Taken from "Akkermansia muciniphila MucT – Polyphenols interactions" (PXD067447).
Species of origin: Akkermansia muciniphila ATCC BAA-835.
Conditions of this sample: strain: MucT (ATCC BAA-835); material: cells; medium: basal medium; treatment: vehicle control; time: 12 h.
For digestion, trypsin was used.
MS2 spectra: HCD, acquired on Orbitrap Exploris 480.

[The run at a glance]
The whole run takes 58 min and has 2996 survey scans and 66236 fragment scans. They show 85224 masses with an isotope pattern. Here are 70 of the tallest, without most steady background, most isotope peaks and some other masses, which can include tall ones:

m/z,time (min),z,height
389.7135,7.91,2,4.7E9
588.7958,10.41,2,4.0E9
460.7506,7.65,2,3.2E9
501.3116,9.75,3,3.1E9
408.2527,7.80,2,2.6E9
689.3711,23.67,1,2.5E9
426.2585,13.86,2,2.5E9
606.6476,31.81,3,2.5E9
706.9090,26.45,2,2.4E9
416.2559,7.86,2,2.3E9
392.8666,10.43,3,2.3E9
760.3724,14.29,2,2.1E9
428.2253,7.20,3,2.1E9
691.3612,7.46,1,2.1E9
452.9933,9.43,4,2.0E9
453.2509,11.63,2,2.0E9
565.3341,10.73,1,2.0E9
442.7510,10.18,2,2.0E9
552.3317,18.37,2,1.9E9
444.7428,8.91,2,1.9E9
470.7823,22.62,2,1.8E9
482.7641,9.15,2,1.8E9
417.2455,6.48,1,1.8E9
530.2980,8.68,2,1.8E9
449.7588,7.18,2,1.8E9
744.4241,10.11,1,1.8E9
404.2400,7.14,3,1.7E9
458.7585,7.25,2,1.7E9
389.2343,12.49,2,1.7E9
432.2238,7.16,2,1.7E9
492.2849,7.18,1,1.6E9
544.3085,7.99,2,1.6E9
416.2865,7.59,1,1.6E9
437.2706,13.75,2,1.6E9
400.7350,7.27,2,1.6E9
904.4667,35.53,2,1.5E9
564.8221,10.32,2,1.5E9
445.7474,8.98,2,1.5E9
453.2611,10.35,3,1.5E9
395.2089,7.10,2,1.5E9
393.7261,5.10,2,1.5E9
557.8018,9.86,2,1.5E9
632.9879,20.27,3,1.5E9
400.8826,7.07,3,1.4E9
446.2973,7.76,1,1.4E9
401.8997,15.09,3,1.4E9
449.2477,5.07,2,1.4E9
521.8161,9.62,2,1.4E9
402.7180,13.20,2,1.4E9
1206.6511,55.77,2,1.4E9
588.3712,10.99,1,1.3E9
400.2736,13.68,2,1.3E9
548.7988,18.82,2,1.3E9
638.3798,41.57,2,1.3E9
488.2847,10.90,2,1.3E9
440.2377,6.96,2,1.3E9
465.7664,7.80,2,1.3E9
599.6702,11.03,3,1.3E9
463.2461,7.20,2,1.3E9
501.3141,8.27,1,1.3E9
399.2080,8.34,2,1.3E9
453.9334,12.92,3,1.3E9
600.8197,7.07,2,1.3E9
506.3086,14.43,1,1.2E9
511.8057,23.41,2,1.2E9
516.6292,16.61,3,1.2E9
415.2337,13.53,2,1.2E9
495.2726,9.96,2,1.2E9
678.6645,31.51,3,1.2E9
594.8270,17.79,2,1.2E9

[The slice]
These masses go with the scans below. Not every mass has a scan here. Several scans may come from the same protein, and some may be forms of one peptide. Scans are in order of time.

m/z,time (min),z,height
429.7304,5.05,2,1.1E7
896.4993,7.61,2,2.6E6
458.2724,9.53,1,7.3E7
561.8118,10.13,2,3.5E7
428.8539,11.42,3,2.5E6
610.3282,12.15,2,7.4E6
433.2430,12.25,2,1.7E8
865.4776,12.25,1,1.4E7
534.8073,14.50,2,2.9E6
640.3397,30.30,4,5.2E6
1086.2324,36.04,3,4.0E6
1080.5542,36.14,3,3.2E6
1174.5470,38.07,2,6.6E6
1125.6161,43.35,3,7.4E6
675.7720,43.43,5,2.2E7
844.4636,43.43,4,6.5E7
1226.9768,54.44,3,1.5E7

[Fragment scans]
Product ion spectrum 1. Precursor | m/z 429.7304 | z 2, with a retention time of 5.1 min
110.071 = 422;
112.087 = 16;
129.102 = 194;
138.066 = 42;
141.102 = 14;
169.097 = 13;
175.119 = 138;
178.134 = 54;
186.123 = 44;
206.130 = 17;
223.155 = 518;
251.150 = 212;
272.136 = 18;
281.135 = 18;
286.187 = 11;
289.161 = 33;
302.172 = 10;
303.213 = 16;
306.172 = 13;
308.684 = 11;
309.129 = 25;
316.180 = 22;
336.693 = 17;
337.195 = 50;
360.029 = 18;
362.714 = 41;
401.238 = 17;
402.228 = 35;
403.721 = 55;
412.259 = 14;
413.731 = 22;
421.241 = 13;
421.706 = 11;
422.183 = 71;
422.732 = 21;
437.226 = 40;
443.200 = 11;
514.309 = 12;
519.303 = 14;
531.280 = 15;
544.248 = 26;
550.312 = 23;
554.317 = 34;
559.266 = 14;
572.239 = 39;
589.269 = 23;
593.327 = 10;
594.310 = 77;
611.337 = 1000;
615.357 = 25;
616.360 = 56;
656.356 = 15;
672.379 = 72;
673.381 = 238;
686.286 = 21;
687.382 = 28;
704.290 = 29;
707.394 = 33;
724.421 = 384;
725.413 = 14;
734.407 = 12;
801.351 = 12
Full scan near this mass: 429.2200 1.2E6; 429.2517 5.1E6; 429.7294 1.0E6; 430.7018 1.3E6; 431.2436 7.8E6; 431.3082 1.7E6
Fragment assignments: none
Peptide: no peptide assigned

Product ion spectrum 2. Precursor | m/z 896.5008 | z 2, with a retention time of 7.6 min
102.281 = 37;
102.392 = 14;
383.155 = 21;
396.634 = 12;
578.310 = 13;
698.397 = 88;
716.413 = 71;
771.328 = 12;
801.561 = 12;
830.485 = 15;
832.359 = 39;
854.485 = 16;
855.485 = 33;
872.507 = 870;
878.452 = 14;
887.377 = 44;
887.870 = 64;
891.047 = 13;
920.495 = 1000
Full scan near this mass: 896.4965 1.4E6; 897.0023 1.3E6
Fragment assignments: none
Peptide: not identified

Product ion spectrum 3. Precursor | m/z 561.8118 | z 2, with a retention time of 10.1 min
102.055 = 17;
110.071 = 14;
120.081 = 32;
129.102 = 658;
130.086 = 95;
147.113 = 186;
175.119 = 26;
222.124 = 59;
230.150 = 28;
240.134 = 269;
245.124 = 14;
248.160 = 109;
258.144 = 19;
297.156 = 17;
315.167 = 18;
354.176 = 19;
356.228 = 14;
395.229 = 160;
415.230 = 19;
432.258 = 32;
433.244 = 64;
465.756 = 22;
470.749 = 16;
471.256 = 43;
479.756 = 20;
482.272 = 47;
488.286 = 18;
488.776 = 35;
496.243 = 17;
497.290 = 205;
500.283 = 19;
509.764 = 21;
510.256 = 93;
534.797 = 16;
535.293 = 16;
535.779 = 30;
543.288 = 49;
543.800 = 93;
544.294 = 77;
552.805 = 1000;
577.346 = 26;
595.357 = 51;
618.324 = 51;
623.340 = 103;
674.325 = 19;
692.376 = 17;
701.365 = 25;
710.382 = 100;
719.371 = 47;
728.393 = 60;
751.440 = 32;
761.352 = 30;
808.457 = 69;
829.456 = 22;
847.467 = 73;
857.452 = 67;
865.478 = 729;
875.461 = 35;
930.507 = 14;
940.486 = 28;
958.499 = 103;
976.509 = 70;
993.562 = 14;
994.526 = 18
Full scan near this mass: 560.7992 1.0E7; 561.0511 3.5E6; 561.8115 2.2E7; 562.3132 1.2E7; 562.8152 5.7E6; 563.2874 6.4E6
Fragment assignments: {"147.113": "y1 +K", "248.160": "y2 +T", "395.229": "y3 +F", "510.256": "y4 +D", "623.340": "y5 +L", "751.440": "y6 +K", "808.457": "y7 +G", "865.478": "y8 +G", "433.244": "y8++", "497.290": "y9++ +K", "258.144": "b2 +EK", "315.167": "b3 +G", "500.283": "b5 +GK", "728.393": "b7 +LD", "875.461": "b8 +F", "976.509": "b9 +T", "129.102": "y1-H2O", "130.086": "y1-NH3", "847.467": "y8-H2O", "488.286": "y9-H2O++", "488.776": "y9-NH3++", "240.134": "b2-H2O", "297.156": "b3-H2O", "354.176": "b4-H2O", "482.272": "b5-H2O", "595.357": "b6-H2O", "710.382": "b7-H2O", "857.452": "b8-H2O", "958.499": "b9-H2O", "479.756": "b9-H2O++", "102.055": "a1", "230.150": "a2", "552.805": "precursor-H2O++", "356.228": "internal GGKL", "120.081": "immonium F"}
Peptide: EKGGKLDFTK (confidence 0.99)
Source protein: Chaperone protein ClpB (clpB, B2UQD4)

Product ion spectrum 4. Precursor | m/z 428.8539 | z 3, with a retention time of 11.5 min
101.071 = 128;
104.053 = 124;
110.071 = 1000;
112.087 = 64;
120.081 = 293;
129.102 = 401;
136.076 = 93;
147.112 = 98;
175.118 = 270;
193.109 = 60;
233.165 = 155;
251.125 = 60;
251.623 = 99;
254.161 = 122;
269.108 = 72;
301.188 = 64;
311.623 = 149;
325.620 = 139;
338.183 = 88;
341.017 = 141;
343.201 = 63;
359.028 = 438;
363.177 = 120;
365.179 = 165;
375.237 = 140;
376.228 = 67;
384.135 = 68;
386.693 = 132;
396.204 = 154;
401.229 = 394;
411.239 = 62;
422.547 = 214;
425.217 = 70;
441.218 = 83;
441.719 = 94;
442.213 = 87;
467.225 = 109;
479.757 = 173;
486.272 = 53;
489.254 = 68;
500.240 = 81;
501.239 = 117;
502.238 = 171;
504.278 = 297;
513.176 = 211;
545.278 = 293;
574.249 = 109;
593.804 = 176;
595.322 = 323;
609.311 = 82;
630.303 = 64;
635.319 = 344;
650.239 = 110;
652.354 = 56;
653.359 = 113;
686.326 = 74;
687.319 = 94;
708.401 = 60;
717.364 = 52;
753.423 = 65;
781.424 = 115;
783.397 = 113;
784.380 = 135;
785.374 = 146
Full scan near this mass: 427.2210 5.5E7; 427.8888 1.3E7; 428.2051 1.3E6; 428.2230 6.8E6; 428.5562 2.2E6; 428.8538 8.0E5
Fragment assignments: {"175.118": "y1 +R", "375.237": "y3 +LS", "504.278": "y4 +E", "635.319": "y5 +M", "386.693": "y6++ +H", "574.249": "y9++ +MDE", "269.108": "b2 +HM", "384.135": "b3 +D", "513.176": "b4 +E", "650.239": "b5 +H", "325.620": "b5++", "486.272": "y4-H2O", "442.213": "y7-H2O++", "104.053": "immonium M", "110.071": "immonium H", "112.087": "immonium R-NH3"}
Peptide: HMDEHMELSR (confidence 0.99)
Source protein: Glycosyl transferase family 2 (Amuc_2093, B2UPM4)

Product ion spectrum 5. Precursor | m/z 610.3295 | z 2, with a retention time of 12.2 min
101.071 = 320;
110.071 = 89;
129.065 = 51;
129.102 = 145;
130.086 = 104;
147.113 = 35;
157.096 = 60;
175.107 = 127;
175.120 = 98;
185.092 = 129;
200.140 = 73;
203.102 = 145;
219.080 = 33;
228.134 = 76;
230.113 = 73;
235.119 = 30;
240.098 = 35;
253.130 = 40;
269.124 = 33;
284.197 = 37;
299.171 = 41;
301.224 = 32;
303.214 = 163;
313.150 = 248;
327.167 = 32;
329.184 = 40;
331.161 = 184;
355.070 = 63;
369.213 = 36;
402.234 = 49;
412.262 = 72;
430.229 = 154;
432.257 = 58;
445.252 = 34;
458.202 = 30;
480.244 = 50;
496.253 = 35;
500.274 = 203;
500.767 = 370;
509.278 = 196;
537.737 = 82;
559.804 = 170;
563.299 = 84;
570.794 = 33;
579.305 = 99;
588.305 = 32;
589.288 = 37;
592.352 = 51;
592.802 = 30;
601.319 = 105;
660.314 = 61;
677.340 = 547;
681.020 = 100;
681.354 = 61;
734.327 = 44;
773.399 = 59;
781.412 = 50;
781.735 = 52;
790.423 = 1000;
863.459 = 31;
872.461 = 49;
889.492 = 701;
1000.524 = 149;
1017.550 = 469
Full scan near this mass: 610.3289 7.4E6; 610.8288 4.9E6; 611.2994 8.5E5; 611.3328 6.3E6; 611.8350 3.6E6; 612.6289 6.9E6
Fragment assignments: {"175.120": "y1 +R", "303.214": "y2 +K", "432.257": "y3 +E", "563.299": "y4 +M", "677.340": "y5 +N", "790.423": "y6 +I", "889.492": "y7 +V", "445.252": "y7++", "1017.550": "y8 +Q", "509.278": "y8++", "559.804": "y9++ +T", "203.102": "b2 +TT", "331.161": "b3 +Q", "430.229": "b4 +V", "660.314": "y5-NH3", "773.399": "y6-NH3", "872.461": "y7-NH3", "1000.524": "y8-NH3", "500.274": "y8-H2O++", "500.767": "y8-NH3++", "185.092": "b2-H2O", "313.150": "b3-H2O", "175.107": "a2", "402.234": "a4", "601.319": "precursor-H2O++", "200.140": "internal QV-CO", "228.134": "internal QV", "230.113": "internal TQ", "329.184": "internal TQV", "101.071": "immonium Q"}
Peptide: TTQVINMEKR (confidence 0.99)
Source protein: Uncharacterized protein (Amuc_1478, B2UL27)

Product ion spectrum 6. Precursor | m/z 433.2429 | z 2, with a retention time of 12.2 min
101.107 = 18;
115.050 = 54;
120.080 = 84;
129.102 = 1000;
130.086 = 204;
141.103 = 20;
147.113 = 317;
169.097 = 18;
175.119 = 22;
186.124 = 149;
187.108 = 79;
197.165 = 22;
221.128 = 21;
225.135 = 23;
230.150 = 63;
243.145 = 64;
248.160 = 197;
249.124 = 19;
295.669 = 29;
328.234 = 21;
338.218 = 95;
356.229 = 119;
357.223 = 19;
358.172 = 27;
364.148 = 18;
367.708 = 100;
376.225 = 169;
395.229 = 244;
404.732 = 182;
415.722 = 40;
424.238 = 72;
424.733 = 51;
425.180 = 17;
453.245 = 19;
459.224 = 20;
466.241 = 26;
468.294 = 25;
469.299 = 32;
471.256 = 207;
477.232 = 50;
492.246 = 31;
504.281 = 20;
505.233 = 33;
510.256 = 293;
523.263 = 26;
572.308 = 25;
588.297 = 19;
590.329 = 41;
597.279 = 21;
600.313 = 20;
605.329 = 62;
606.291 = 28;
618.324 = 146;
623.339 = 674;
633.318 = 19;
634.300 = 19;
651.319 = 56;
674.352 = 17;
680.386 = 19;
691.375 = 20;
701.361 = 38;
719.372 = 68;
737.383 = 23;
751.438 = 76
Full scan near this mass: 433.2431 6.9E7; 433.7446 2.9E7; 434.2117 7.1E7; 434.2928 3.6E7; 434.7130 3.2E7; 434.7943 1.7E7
Against scan 3, the neutral mass is about 257.14 Da lighter. The peaks in common include that scan's y1, y2, y3, y4, y5 and y6. Moved by the same mass: that scan's b5 to 243.145 (b3 here), b7 to 471.256 (b5 here), b8 to 618.324 (b6 here), b9 to 719.372 (b7 here).
Fragment assignments: {"147.113": "y1 +K", "248.160": "y2 +T", "395.229": "y3 +F", "510.256": "y4 +D", "623.339": "y5 +L", "751.438": "y6 +K", "376.225": "y6++", "404.732": "y7++ +G", "115.050": "b2 +GG", "243.145": "b3 +K", "356.229": "b4 +L", "471.256": "b5 +D", "618.324": "b6 +F", "719.372": "b7 +T", "129.102": "y1-H2O", "130.086": "y1-NH3", "230.150": "y2-H2O", "492.246": "y4-H2O", "605.329": "y5-H2O", "367.708": "y6-NH3++", "225.135": "b3-H2O", "338.218": "b4-H2O", "453.245": "b5-H2O", "600.313": "b6-H2O", "701.361": "b7-H2O", "328.234": "a4", "590.329": "a6", "691.375": "a7", "424.238": "precursor-H2O++", "424.733": "precursor-NH3++", "186.124": "internal GK", "221.128": "internal FT-CO", "249.124": "internal FT", "364.148": "internal DFT", "477.232": "internal LDFT", "504.281": "internal KLDF", "101.107": "immonium K", "120.080": "immonium F"}
Peptide: GGKLDFTK (confidence 0.99)
Source protein: Chaperone protein ClpB (clpB, B2UQD4)

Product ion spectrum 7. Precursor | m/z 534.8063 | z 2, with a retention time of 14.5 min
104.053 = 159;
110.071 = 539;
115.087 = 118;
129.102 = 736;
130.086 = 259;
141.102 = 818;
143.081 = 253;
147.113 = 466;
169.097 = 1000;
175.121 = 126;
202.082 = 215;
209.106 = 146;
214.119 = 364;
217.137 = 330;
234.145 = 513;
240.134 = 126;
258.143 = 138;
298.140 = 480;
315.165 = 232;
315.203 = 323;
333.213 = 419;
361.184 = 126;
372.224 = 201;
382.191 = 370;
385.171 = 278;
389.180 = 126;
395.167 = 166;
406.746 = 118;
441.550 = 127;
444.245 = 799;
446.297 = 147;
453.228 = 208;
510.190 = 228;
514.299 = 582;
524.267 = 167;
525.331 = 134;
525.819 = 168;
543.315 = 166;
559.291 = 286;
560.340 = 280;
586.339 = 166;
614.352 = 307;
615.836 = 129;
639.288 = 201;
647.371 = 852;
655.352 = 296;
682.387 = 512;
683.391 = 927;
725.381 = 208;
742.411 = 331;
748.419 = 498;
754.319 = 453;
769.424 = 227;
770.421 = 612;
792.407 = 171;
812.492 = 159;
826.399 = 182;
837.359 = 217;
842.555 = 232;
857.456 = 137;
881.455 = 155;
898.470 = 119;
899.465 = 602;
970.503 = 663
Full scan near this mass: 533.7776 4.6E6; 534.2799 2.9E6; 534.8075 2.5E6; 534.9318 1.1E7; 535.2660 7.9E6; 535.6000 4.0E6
Fragment assignments: {"147.113": "y1 +K", "444.245": "y4 +PAE", "543.315": "y5 +V", "614.352": "y6 +A", "742.411": "y7 +Q", "143.081": "b2 +AA", "214.119": "b3 +A", "129.102": "y1-H2O", "130.086": "y1-NH3", "258.143": "y2-H2O", "725.381": "y7-NH3", "115.087": "a2"}
Peptide: AAALQAVPAEK (confidence 0.99)
Source protein: Uncharacterized protein (Amuc_1478, B2UL27)
Probable second peptide in the scan: MIHAADDTTSNIVSK [z=3] - y2 234.145, y3 333.213, b3 382.191, y4 446.297, b4 453.228, b5 524.267, y5 560.340, b6 639.288, y6 647.371, y7 748.419, b7 754.319

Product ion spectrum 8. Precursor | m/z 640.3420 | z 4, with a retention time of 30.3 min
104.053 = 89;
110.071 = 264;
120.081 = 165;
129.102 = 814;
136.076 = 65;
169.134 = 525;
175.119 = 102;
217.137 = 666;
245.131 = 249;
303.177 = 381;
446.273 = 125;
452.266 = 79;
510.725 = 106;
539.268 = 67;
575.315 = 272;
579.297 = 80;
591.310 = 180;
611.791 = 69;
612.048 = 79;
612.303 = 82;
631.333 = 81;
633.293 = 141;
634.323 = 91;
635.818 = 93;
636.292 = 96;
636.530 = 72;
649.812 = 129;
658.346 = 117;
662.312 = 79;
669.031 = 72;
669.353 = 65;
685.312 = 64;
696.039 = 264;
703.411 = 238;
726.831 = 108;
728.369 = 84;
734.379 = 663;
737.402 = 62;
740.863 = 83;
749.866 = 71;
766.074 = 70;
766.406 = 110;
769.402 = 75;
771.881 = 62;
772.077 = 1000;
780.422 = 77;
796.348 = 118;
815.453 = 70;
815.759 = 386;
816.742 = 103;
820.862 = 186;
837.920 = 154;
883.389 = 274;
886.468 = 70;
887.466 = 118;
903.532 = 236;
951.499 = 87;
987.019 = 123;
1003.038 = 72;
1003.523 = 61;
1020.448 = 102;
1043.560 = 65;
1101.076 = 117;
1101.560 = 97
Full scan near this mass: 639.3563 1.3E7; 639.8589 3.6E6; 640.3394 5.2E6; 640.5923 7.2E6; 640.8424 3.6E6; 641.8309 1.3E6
Fragment assignments: {"175.119": "y1 +R", "446.273": "y4 +ISA", "575.315": "y5 +E", "703.411": "y6 +K", "903.532": "y8 +SL", "452.266": "y8++", "887.466": "y15++", "951.499": "y16++ +Q", "987.019": "y17++ +A", "658.346": "y17+++", "1043.560": "y18++ +L", "696.039": "y18+++", "1101.076": "y19++ +D", "734.379": "y19+++", "772.077": "y20+++ +I", "815.759": "y21+++ +M", "245.131": "b2 +LM", "771.881": "b13++", "217.137": "a2", "104.053": "immonium M", "110.071": "immonium H", "136.076": "immonium Y"}
Peptide: LMIDLAQHRDEGYISLKEISAR (confidence 0.99)
Source protein: Transcriptional regulator, BadM/Rrf2 family (Amuc_2012, B2UP51)

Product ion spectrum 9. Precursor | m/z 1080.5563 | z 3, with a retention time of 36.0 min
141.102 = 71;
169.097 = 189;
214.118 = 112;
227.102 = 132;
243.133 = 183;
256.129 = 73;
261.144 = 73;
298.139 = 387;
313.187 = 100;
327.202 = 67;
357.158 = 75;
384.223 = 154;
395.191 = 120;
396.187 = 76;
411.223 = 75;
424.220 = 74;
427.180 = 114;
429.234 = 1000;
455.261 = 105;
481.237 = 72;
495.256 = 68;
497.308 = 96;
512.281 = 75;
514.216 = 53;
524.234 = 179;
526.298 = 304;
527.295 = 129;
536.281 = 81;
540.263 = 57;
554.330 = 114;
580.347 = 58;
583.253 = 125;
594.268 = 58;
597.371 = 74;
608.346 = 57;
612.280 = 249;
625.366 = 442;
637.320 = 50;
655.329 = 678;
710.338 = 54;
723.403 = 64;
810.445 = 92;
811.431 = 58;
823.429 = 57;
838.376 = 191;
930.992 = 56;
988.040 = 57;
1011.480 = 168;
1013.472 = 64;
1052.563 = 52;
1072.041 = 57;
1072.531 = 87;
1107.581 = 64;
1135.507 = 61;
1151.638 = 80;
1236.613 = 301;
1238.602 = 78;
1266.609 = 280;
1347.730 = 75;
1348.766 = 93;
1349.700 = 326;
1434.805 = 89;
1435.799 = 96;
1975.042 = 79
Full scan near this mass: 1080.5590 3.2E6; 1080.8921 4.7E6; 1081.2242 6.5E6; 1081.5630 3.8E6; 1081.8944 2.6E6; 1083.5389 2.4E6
Fragment assignments: {"261.144": "y2 +EL", "429.234": "y4 +PA", "655.329": "y6 +PE", "1011.480": "y10", "1266.609": "y13 +PAS", "214.118": "b3 +AAA", "327.202": "b4 +L", "455.261": "b5 +Q", "526.298": "b6 +A", "625.366": "b7 +V", "1151.638": "b12", "1434.805": "b15 +PVS", "930.992": "b19++", "243.133": "y2-H2O", "411.223": "y4-H2O", "540.263": "y5-H2O", "637.320": "y6-H2O", "608.346": "b7-NH3", "597.371": "a7", "141.102": "internal PA-CO", "169.097": "internal PA", "227.102": "internal PE", "256.129": "internal SPA", "298.139": "internal PAE", "313.187": "internal ALQ", "357.158": "internal PAGM", "384.223": "internal AALQ", "395.191": "internal PEPA", "424.220": "internal PASPA", "427.180": "internal PAEE", "481.237": "internal PASPAG", "524.234": "internal PEPAE", "583.253": "internal PAGMPE", "1435.799": "b15 isotope"}
Peptide: AAALQAVPAEKTPVSPAEEIPASPAGMPEPAEL (confidence 0.90)
Source protein: Uncharacterized protein (Amuc_1478, B2UL27)

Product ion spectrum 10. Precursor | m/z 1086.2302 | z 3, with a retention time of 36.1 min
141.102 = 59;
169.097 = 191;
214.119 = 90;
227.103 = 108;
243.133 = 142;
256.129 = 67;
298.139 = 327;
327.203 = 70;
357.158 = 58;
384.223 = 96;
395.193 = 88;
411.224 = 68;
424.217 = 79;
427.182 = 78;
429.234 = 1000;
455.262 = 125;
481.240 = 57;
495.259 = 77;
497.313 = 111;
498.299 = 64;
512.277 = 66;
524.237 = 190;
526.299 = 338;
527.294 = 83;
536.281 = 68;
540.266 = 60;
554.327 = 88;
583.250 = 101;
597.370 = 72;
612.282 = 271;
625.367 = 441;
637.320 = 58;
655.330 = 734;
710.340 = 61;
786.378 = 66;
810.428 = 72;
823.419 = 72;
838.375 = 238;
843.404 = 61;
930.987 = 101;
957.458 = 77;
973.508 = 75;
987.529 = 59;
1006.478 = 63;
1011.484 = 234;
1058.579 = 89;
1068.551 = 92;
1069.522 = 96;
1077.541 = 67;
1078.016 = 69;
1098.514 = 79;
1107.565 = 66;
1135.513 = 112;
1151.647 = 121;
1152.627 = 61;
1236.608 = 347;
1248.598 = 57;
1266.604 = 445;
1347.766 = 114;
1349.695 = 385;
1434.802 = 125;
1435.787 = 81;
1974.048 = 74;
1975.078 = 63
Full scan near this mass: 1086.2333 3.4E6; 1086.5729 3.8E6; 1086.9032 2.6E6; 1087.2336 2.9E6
Fragment assignments: {"429.234": "y4", "655.330": "y6 +PE", "786.378": "y7 +M", "1011.484": "y10 +PAG", "1098.514": "y11 +S", "1266.604": "y13 +PA", "214.119": "b3 +AAA", "327.203": "b4 +L", "455.262": "b5 +Q", "526.299": "b6 +A", "625.367": "b7 +V", "1151.647": "b12", "1347.766": "b14 +PV", "1434.802": "b15 +S", "1349.695": "b28++", "243.133": "y2-H2O", "411.224": "y4-H2O", "540.266": "y5-H2O", "637.320": "y6-H2O", "1248.598": "y13-H2O", "597.370": "a7", "141.102": "internal PA-CO", "169.097": "internal PA", "227.103": "internal PE", "256.129": "internal PAS", "298.139": "internal PAE", "357.158": "internal PAGM", "384.223": "internal AALQ", "395.193": "internal PEPA", "424.217": "internal PASPA", "427.182": "internal EPAE", "481.240": "internal PASPAG", "524.237": "internal PEPAE"}
Peptide: AAALQAVPAEKTPVSP[Oxidation]AEEIPASPAGMPEPAEL via the M+1 peak (confidence 0.45) / AAALQAVPAEKTPVSPAEEIP[Oxidation]ASPAGMPEPAEL via the M+1 peak (confidence 0.40)
Too few site-determining ions to place the modification firmly.
Source protein: Uncharacterized protein (Amuc_1478, B2UL27)

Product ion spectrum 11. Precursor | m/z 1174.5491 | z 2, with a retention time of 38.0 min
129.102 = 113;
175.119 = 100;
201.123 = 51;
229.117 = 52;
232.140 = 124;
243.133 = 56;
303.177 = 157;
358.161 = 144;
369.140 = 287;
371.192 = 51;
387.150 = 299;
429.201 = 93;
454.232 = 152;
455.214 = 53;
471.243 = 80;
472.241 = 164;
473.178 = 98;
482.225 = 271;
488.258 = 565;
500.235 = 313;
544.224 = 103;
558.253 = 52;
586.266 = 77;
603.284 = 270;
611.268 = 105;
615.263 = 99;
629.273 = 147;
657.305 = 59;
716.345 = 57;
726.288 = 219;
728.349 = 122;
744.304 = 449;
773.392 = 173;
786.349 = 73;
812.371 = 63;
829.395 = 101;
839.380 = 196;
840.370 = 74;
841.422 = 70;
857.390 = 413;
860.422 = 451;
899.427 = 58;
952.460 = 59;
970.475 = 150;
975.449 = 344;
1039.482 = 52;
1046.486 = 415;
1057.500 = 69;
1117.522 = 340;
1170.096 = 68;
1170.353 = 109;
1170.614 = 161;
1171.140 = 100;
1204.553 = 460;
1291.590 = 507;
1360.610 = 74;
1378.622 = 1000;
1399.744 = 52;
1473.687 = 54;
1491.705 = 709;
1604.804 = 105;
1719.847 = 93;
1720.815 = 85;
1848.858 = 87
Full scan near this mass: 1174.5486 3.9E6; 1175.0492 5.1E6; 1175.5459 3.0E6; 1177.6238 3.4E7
Fragment assignments: {"175.119": "y1 +R", "232.140": "y2 +G", "303.177": "y3 +A", "488.258": "y5 +GQ", "603.284": "y6 +D", "773.392": "y8 +GI", "860.422": "y9 +S", "975.449": "y10 +D", "1046.486": "y11 +A", "1117.522": "y12 +A", "1204.553": "y13 +S", "1291.590": "y14 +S", "1378.622": "y15 +S", "1491.705": "y16 +L", "1848.858": "y19 +EDI", "387.150": "b4", "500.235": "b5 +I", "629.273": "b6 +E", "744.304": "b7 +D", "857.390": "b8 +I", "970.475": "b9 +L", "1057.500": "b10 +S", "1360.610": "y15-H2O", "1473.687": "y16-H2O", "369.140": "b4-H2O", "482.225": "b5-H2O", "611.268": "b6-H2O", "726.288": "b7-H2O", "839.380": "b8-H2O", "952.460": "b9-H2O", "472.241": "a5", "829.395": "a8", "201.123": "internal LS", "229.117": "internal DI", "243.133": "internal IE", "358.161": "internal DIE", "371.192": "internal AADI", "429.201": "internal ADIE", "471.243": "internal IEDI"}
Peptide: EAADIEDILSSSAADSGIDGQAGR (confidence 0.99)
Source protein: Glycosyl transferase family 2 (Amuc_2093, B2UPM4)

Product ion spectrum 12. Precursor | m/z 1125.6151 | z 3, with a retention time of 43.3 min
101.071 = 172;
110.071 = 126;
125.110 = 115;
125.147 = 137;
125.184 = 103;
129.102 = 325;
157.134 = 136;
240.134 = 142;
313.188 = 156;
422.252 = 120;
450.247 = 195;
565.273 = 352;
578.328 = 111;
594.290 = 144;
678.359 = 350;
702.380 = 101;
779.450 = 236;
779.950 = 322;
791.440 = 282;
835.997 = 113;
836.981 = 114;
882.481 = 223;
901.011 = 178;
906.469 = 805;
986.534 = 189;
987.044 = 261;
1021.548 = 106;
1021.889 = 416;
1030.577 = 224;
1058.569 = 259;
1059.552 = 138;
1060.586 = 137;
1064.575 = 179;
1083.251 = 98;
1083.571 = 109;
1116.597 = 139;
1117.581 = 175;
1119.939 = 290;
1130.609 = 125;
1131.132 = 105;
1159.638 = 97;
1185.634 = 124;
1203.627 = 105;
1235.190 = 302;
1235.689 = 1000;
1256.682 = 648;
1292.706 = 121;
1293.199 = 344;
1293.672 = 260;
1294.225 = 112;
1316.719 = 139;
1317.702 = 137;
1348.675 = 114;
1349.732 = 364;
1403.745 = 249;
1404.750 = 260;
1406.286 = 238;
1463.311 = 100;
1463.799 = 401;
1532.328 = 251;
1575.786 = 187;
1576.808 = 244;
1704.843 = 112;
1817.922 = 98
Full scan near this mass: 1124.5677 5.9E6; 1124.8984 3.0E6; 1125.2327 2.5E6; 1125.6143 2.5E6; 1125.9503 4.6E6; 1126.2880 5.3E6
Fragment assignments: {"1030.577": "y9", "1159.638": "y10 +E", "1256.682": "y11 +P", "1403.745": "y12 +F", "702.380": "y12++", "1575.786": "y14 +GD", "1704.843": "y15 +E", "1817.922": "y16 +L", "1235.190": "y22++", "1292.706": "y23++ +D", "1463.311": "y26++ +DLL", "313.188": "b3 +AIQ", "450.247": "b4 +H", "565.273": "b5 +D", "678.359": "b6 +L", "791.440": "b7 +L", "906.469": "b8 +D", "1116.597": "b10 +PL", "1203.627": "b11 +S", "1316.719": "b12 +L", "779.450": "b14++ +KL", "835.997": "b15++ +L", "986.534": "b18++ +EGD", "129.102": "y1-H2O", "1021.548": "y18-NH3++", "1185.634": "b11-H2O", "1463.799": "b27-NH3++", "157.134": "a2", "422.252": "a4", "1119.939": "precursor-NH3+++", "101.071": "immonium Q", "110.071": "immonium H", "779.950": "b14++ isotope", "987.044": "b18++ isotope", "1293.199": "y23++ isotope", "1404.750": "y12 isotope"}
Peptide: AIQHDLLDPLSLKLLEGDFPEGTEIVVREK (confidence 0.99)
Source protein: Chaperone protein ClpB (clpB, B2UQD4)

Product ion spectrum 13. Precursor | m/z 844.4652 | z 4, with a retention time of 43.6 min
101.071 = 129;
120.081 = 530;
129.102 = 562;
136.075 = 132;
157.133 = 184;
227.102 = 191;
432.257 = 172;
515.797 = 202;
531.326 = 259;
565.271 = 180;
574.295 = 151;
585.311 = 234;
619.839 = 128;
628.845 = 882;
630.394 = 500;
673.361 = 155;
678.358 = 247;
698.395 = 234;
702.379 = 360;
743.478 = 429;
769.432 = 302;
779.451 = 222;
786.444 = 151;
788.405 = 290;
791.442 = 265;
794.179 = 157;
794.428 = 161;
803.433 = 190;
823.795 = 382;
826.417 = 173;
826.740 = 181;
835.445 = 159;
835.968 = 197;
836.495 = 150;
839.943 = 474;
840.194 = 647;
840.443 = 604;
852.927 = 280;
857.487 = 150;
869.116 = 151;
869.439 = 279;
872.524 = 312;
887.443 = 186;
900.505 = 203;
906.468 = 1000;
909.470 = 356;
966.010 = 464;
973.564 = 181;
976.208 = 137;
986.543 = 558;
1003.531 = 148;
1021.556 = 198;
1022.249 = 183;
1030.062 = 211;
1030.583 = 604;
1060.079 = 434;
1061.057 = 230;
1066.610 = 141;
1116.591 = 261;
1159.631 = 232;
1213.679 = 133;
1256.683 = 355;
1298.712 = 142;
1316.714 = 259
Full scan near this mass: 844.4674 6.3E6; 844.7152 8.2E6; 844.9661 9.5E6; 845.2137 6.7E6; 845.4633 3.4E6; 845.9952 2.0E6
The same neutral mass as scan 12, in a different charge state and at about the same time. Recurring here: that scan's b10, b12, b14++, b18++, y9, y10, y11 and y12++.
Fragment assignments: {"432.257": "y3 +REK", "531.326": "y4 +V", "630.394": "y5 +V", "743.478": "y6 +I", "872.524": "y7 +E", "973.564": "y8 +T", "1030.583": "y9 +G", "515.797": "y9++", "1159.631": "y10 +E", "1256.683": "y11 +P", "628.845": "y11++", "702.379": "y12++ +F", "788.405": "y14++ +GD", "852.927": "y15++ +E", "909.470": "y16++ +L", "966.010": "y17++ +L", "1030.062": "y18++ +K", "823.795": "y22+++", "1021.556": "y27+++", "565.271": "b5", "678.358": "b6 +L", "791.442": "b7 +L", "906.468": "b8 +D", "1003.531": "b9 +P", "1116.591": "b10 +L", "1316.714": "b12 +SL", "779.451": "b14++ +KL", "900.505": "b16++ +LE", "986.543": "b18++ +GD", "1060.079": "b19++ +F", "129.102": "y1-H2O", "619.839": "y11-H2O++", "1298.712": "b12-H2O", "157.133": "a2", "840.194": "precursor-NH3++++", "227.102": "internal PE", "101.071": "immonium Q", "120.081": "immonium F", "840.443": "precursor-NH3++++ isotope"}
Peptide: AIQHDLLDPLSLKLLEGDFPEGTEIVVREK (confidence 0.99)
Source protein: Chaperone protein ClpB (clpB, B2UQD4)

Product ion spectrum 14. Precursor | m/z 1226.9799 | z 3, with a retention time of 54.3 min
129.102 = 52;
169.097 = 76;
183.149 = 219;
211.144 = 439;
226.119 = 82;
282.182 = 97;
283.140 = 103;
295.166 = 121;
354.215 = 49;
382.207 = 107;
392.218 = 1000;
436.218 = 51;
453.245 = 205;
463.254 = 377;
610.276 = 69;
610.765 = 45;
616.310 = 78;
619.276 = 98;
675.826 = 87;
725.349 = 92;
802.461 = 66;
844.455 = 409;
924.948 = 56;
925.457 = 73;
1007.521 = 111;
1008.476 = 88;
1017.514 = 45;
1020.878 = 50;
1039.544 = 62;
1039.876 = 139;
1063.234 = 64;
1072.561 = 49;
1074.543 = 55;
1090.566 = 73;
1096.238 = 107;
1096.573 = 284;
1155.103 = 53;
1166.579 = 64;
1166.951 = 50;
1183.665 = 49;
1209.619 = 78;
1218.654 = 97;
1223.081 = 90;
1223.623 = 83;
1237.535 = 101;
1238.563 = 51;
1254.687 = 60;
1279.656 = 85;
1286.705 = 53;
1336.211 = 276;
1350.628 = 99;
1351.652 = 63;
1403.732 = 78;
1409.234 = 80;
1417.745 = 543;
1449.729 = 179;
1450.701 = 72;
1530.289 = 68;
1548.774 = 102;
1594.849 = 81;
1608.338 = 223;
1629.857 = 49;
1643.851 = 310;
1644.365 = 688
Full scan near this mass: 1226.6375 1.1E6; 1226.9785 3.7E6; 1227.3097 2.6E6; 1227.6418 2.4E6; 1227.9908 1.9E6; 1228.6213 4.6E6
Fragment assignments: none
Peptide: none found

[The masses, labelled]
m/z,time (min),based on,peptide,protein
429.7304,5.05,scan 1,unassigned,-
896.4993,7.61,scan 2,unassigned,-
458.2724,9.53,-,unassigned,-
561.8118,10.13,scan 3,EKGGKLDFTK,clpB
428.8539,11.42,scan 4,HMDEHMELSR,Glycosyl transferase family 2 (B2UPM4)
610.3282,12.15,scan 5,TTQVINMEKR,Uncharacterized protein (B2UL27)
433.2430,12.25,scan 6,GGKLDFTK,clpB
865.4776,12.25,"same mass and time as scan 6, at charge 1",GGKLDFTK,clpB
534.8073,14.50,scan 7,AAALQAVPAEK,Uncharacterized protein (B2UL27)
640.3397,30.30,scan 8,LMIDLAQHRDEGYISLKEISAR,"Transcriptional regulator, BadM/Rrf2 family (B2UP51)"
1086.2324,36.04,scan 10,AAALQAVPAEKTPVSP[Oxidation]AEEIPASPAGMPEPAEL via the M+1 peak (site uncertain),Uncharacterized protein (B2UL27)
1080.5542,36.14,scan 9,AAALQAVPAEKTPVSPAEEIPASPAGMPEPAEL,Uncharacterized protein (B2UL27)
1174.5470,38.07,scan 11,EAADIEDILSSSAADSGIDGQAGR,Glycosyl transferase family 2 (B2UPM4)
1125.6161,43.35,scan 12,AIQHDLLDPLSLKLLEGDFPEGTEIVVREK,clpB
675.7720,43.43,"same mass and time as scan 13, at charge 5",AIQHDLLDPLSLKLLEGDFPEGTEIVVREK,clpB
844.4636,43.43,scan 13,AIQHDLLDPLSLKLLEGDFPEGTEIVVREK,clpB
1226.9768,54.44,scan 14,unassigned,-

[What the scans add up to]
- Scans 3, 6, 12 and 13: 3 peptides of Chaperone protein ClpB (clpB, B2UQD4). These scans cover residues 820-857 of its 860 residues.
- Scans 4 and 11: 2 peptides of Glycosyl transferase family 2 (Amuc_2093, B2UPM4). These scans cover residues 149-158 and 190-213 of its 282 residues.
- Scans 5, 7, 9 and 10: 3 peptides of Uncharacterized protein (Amuc_1478, B2UL27). These scans cover residues 44-86 of its 86 residues.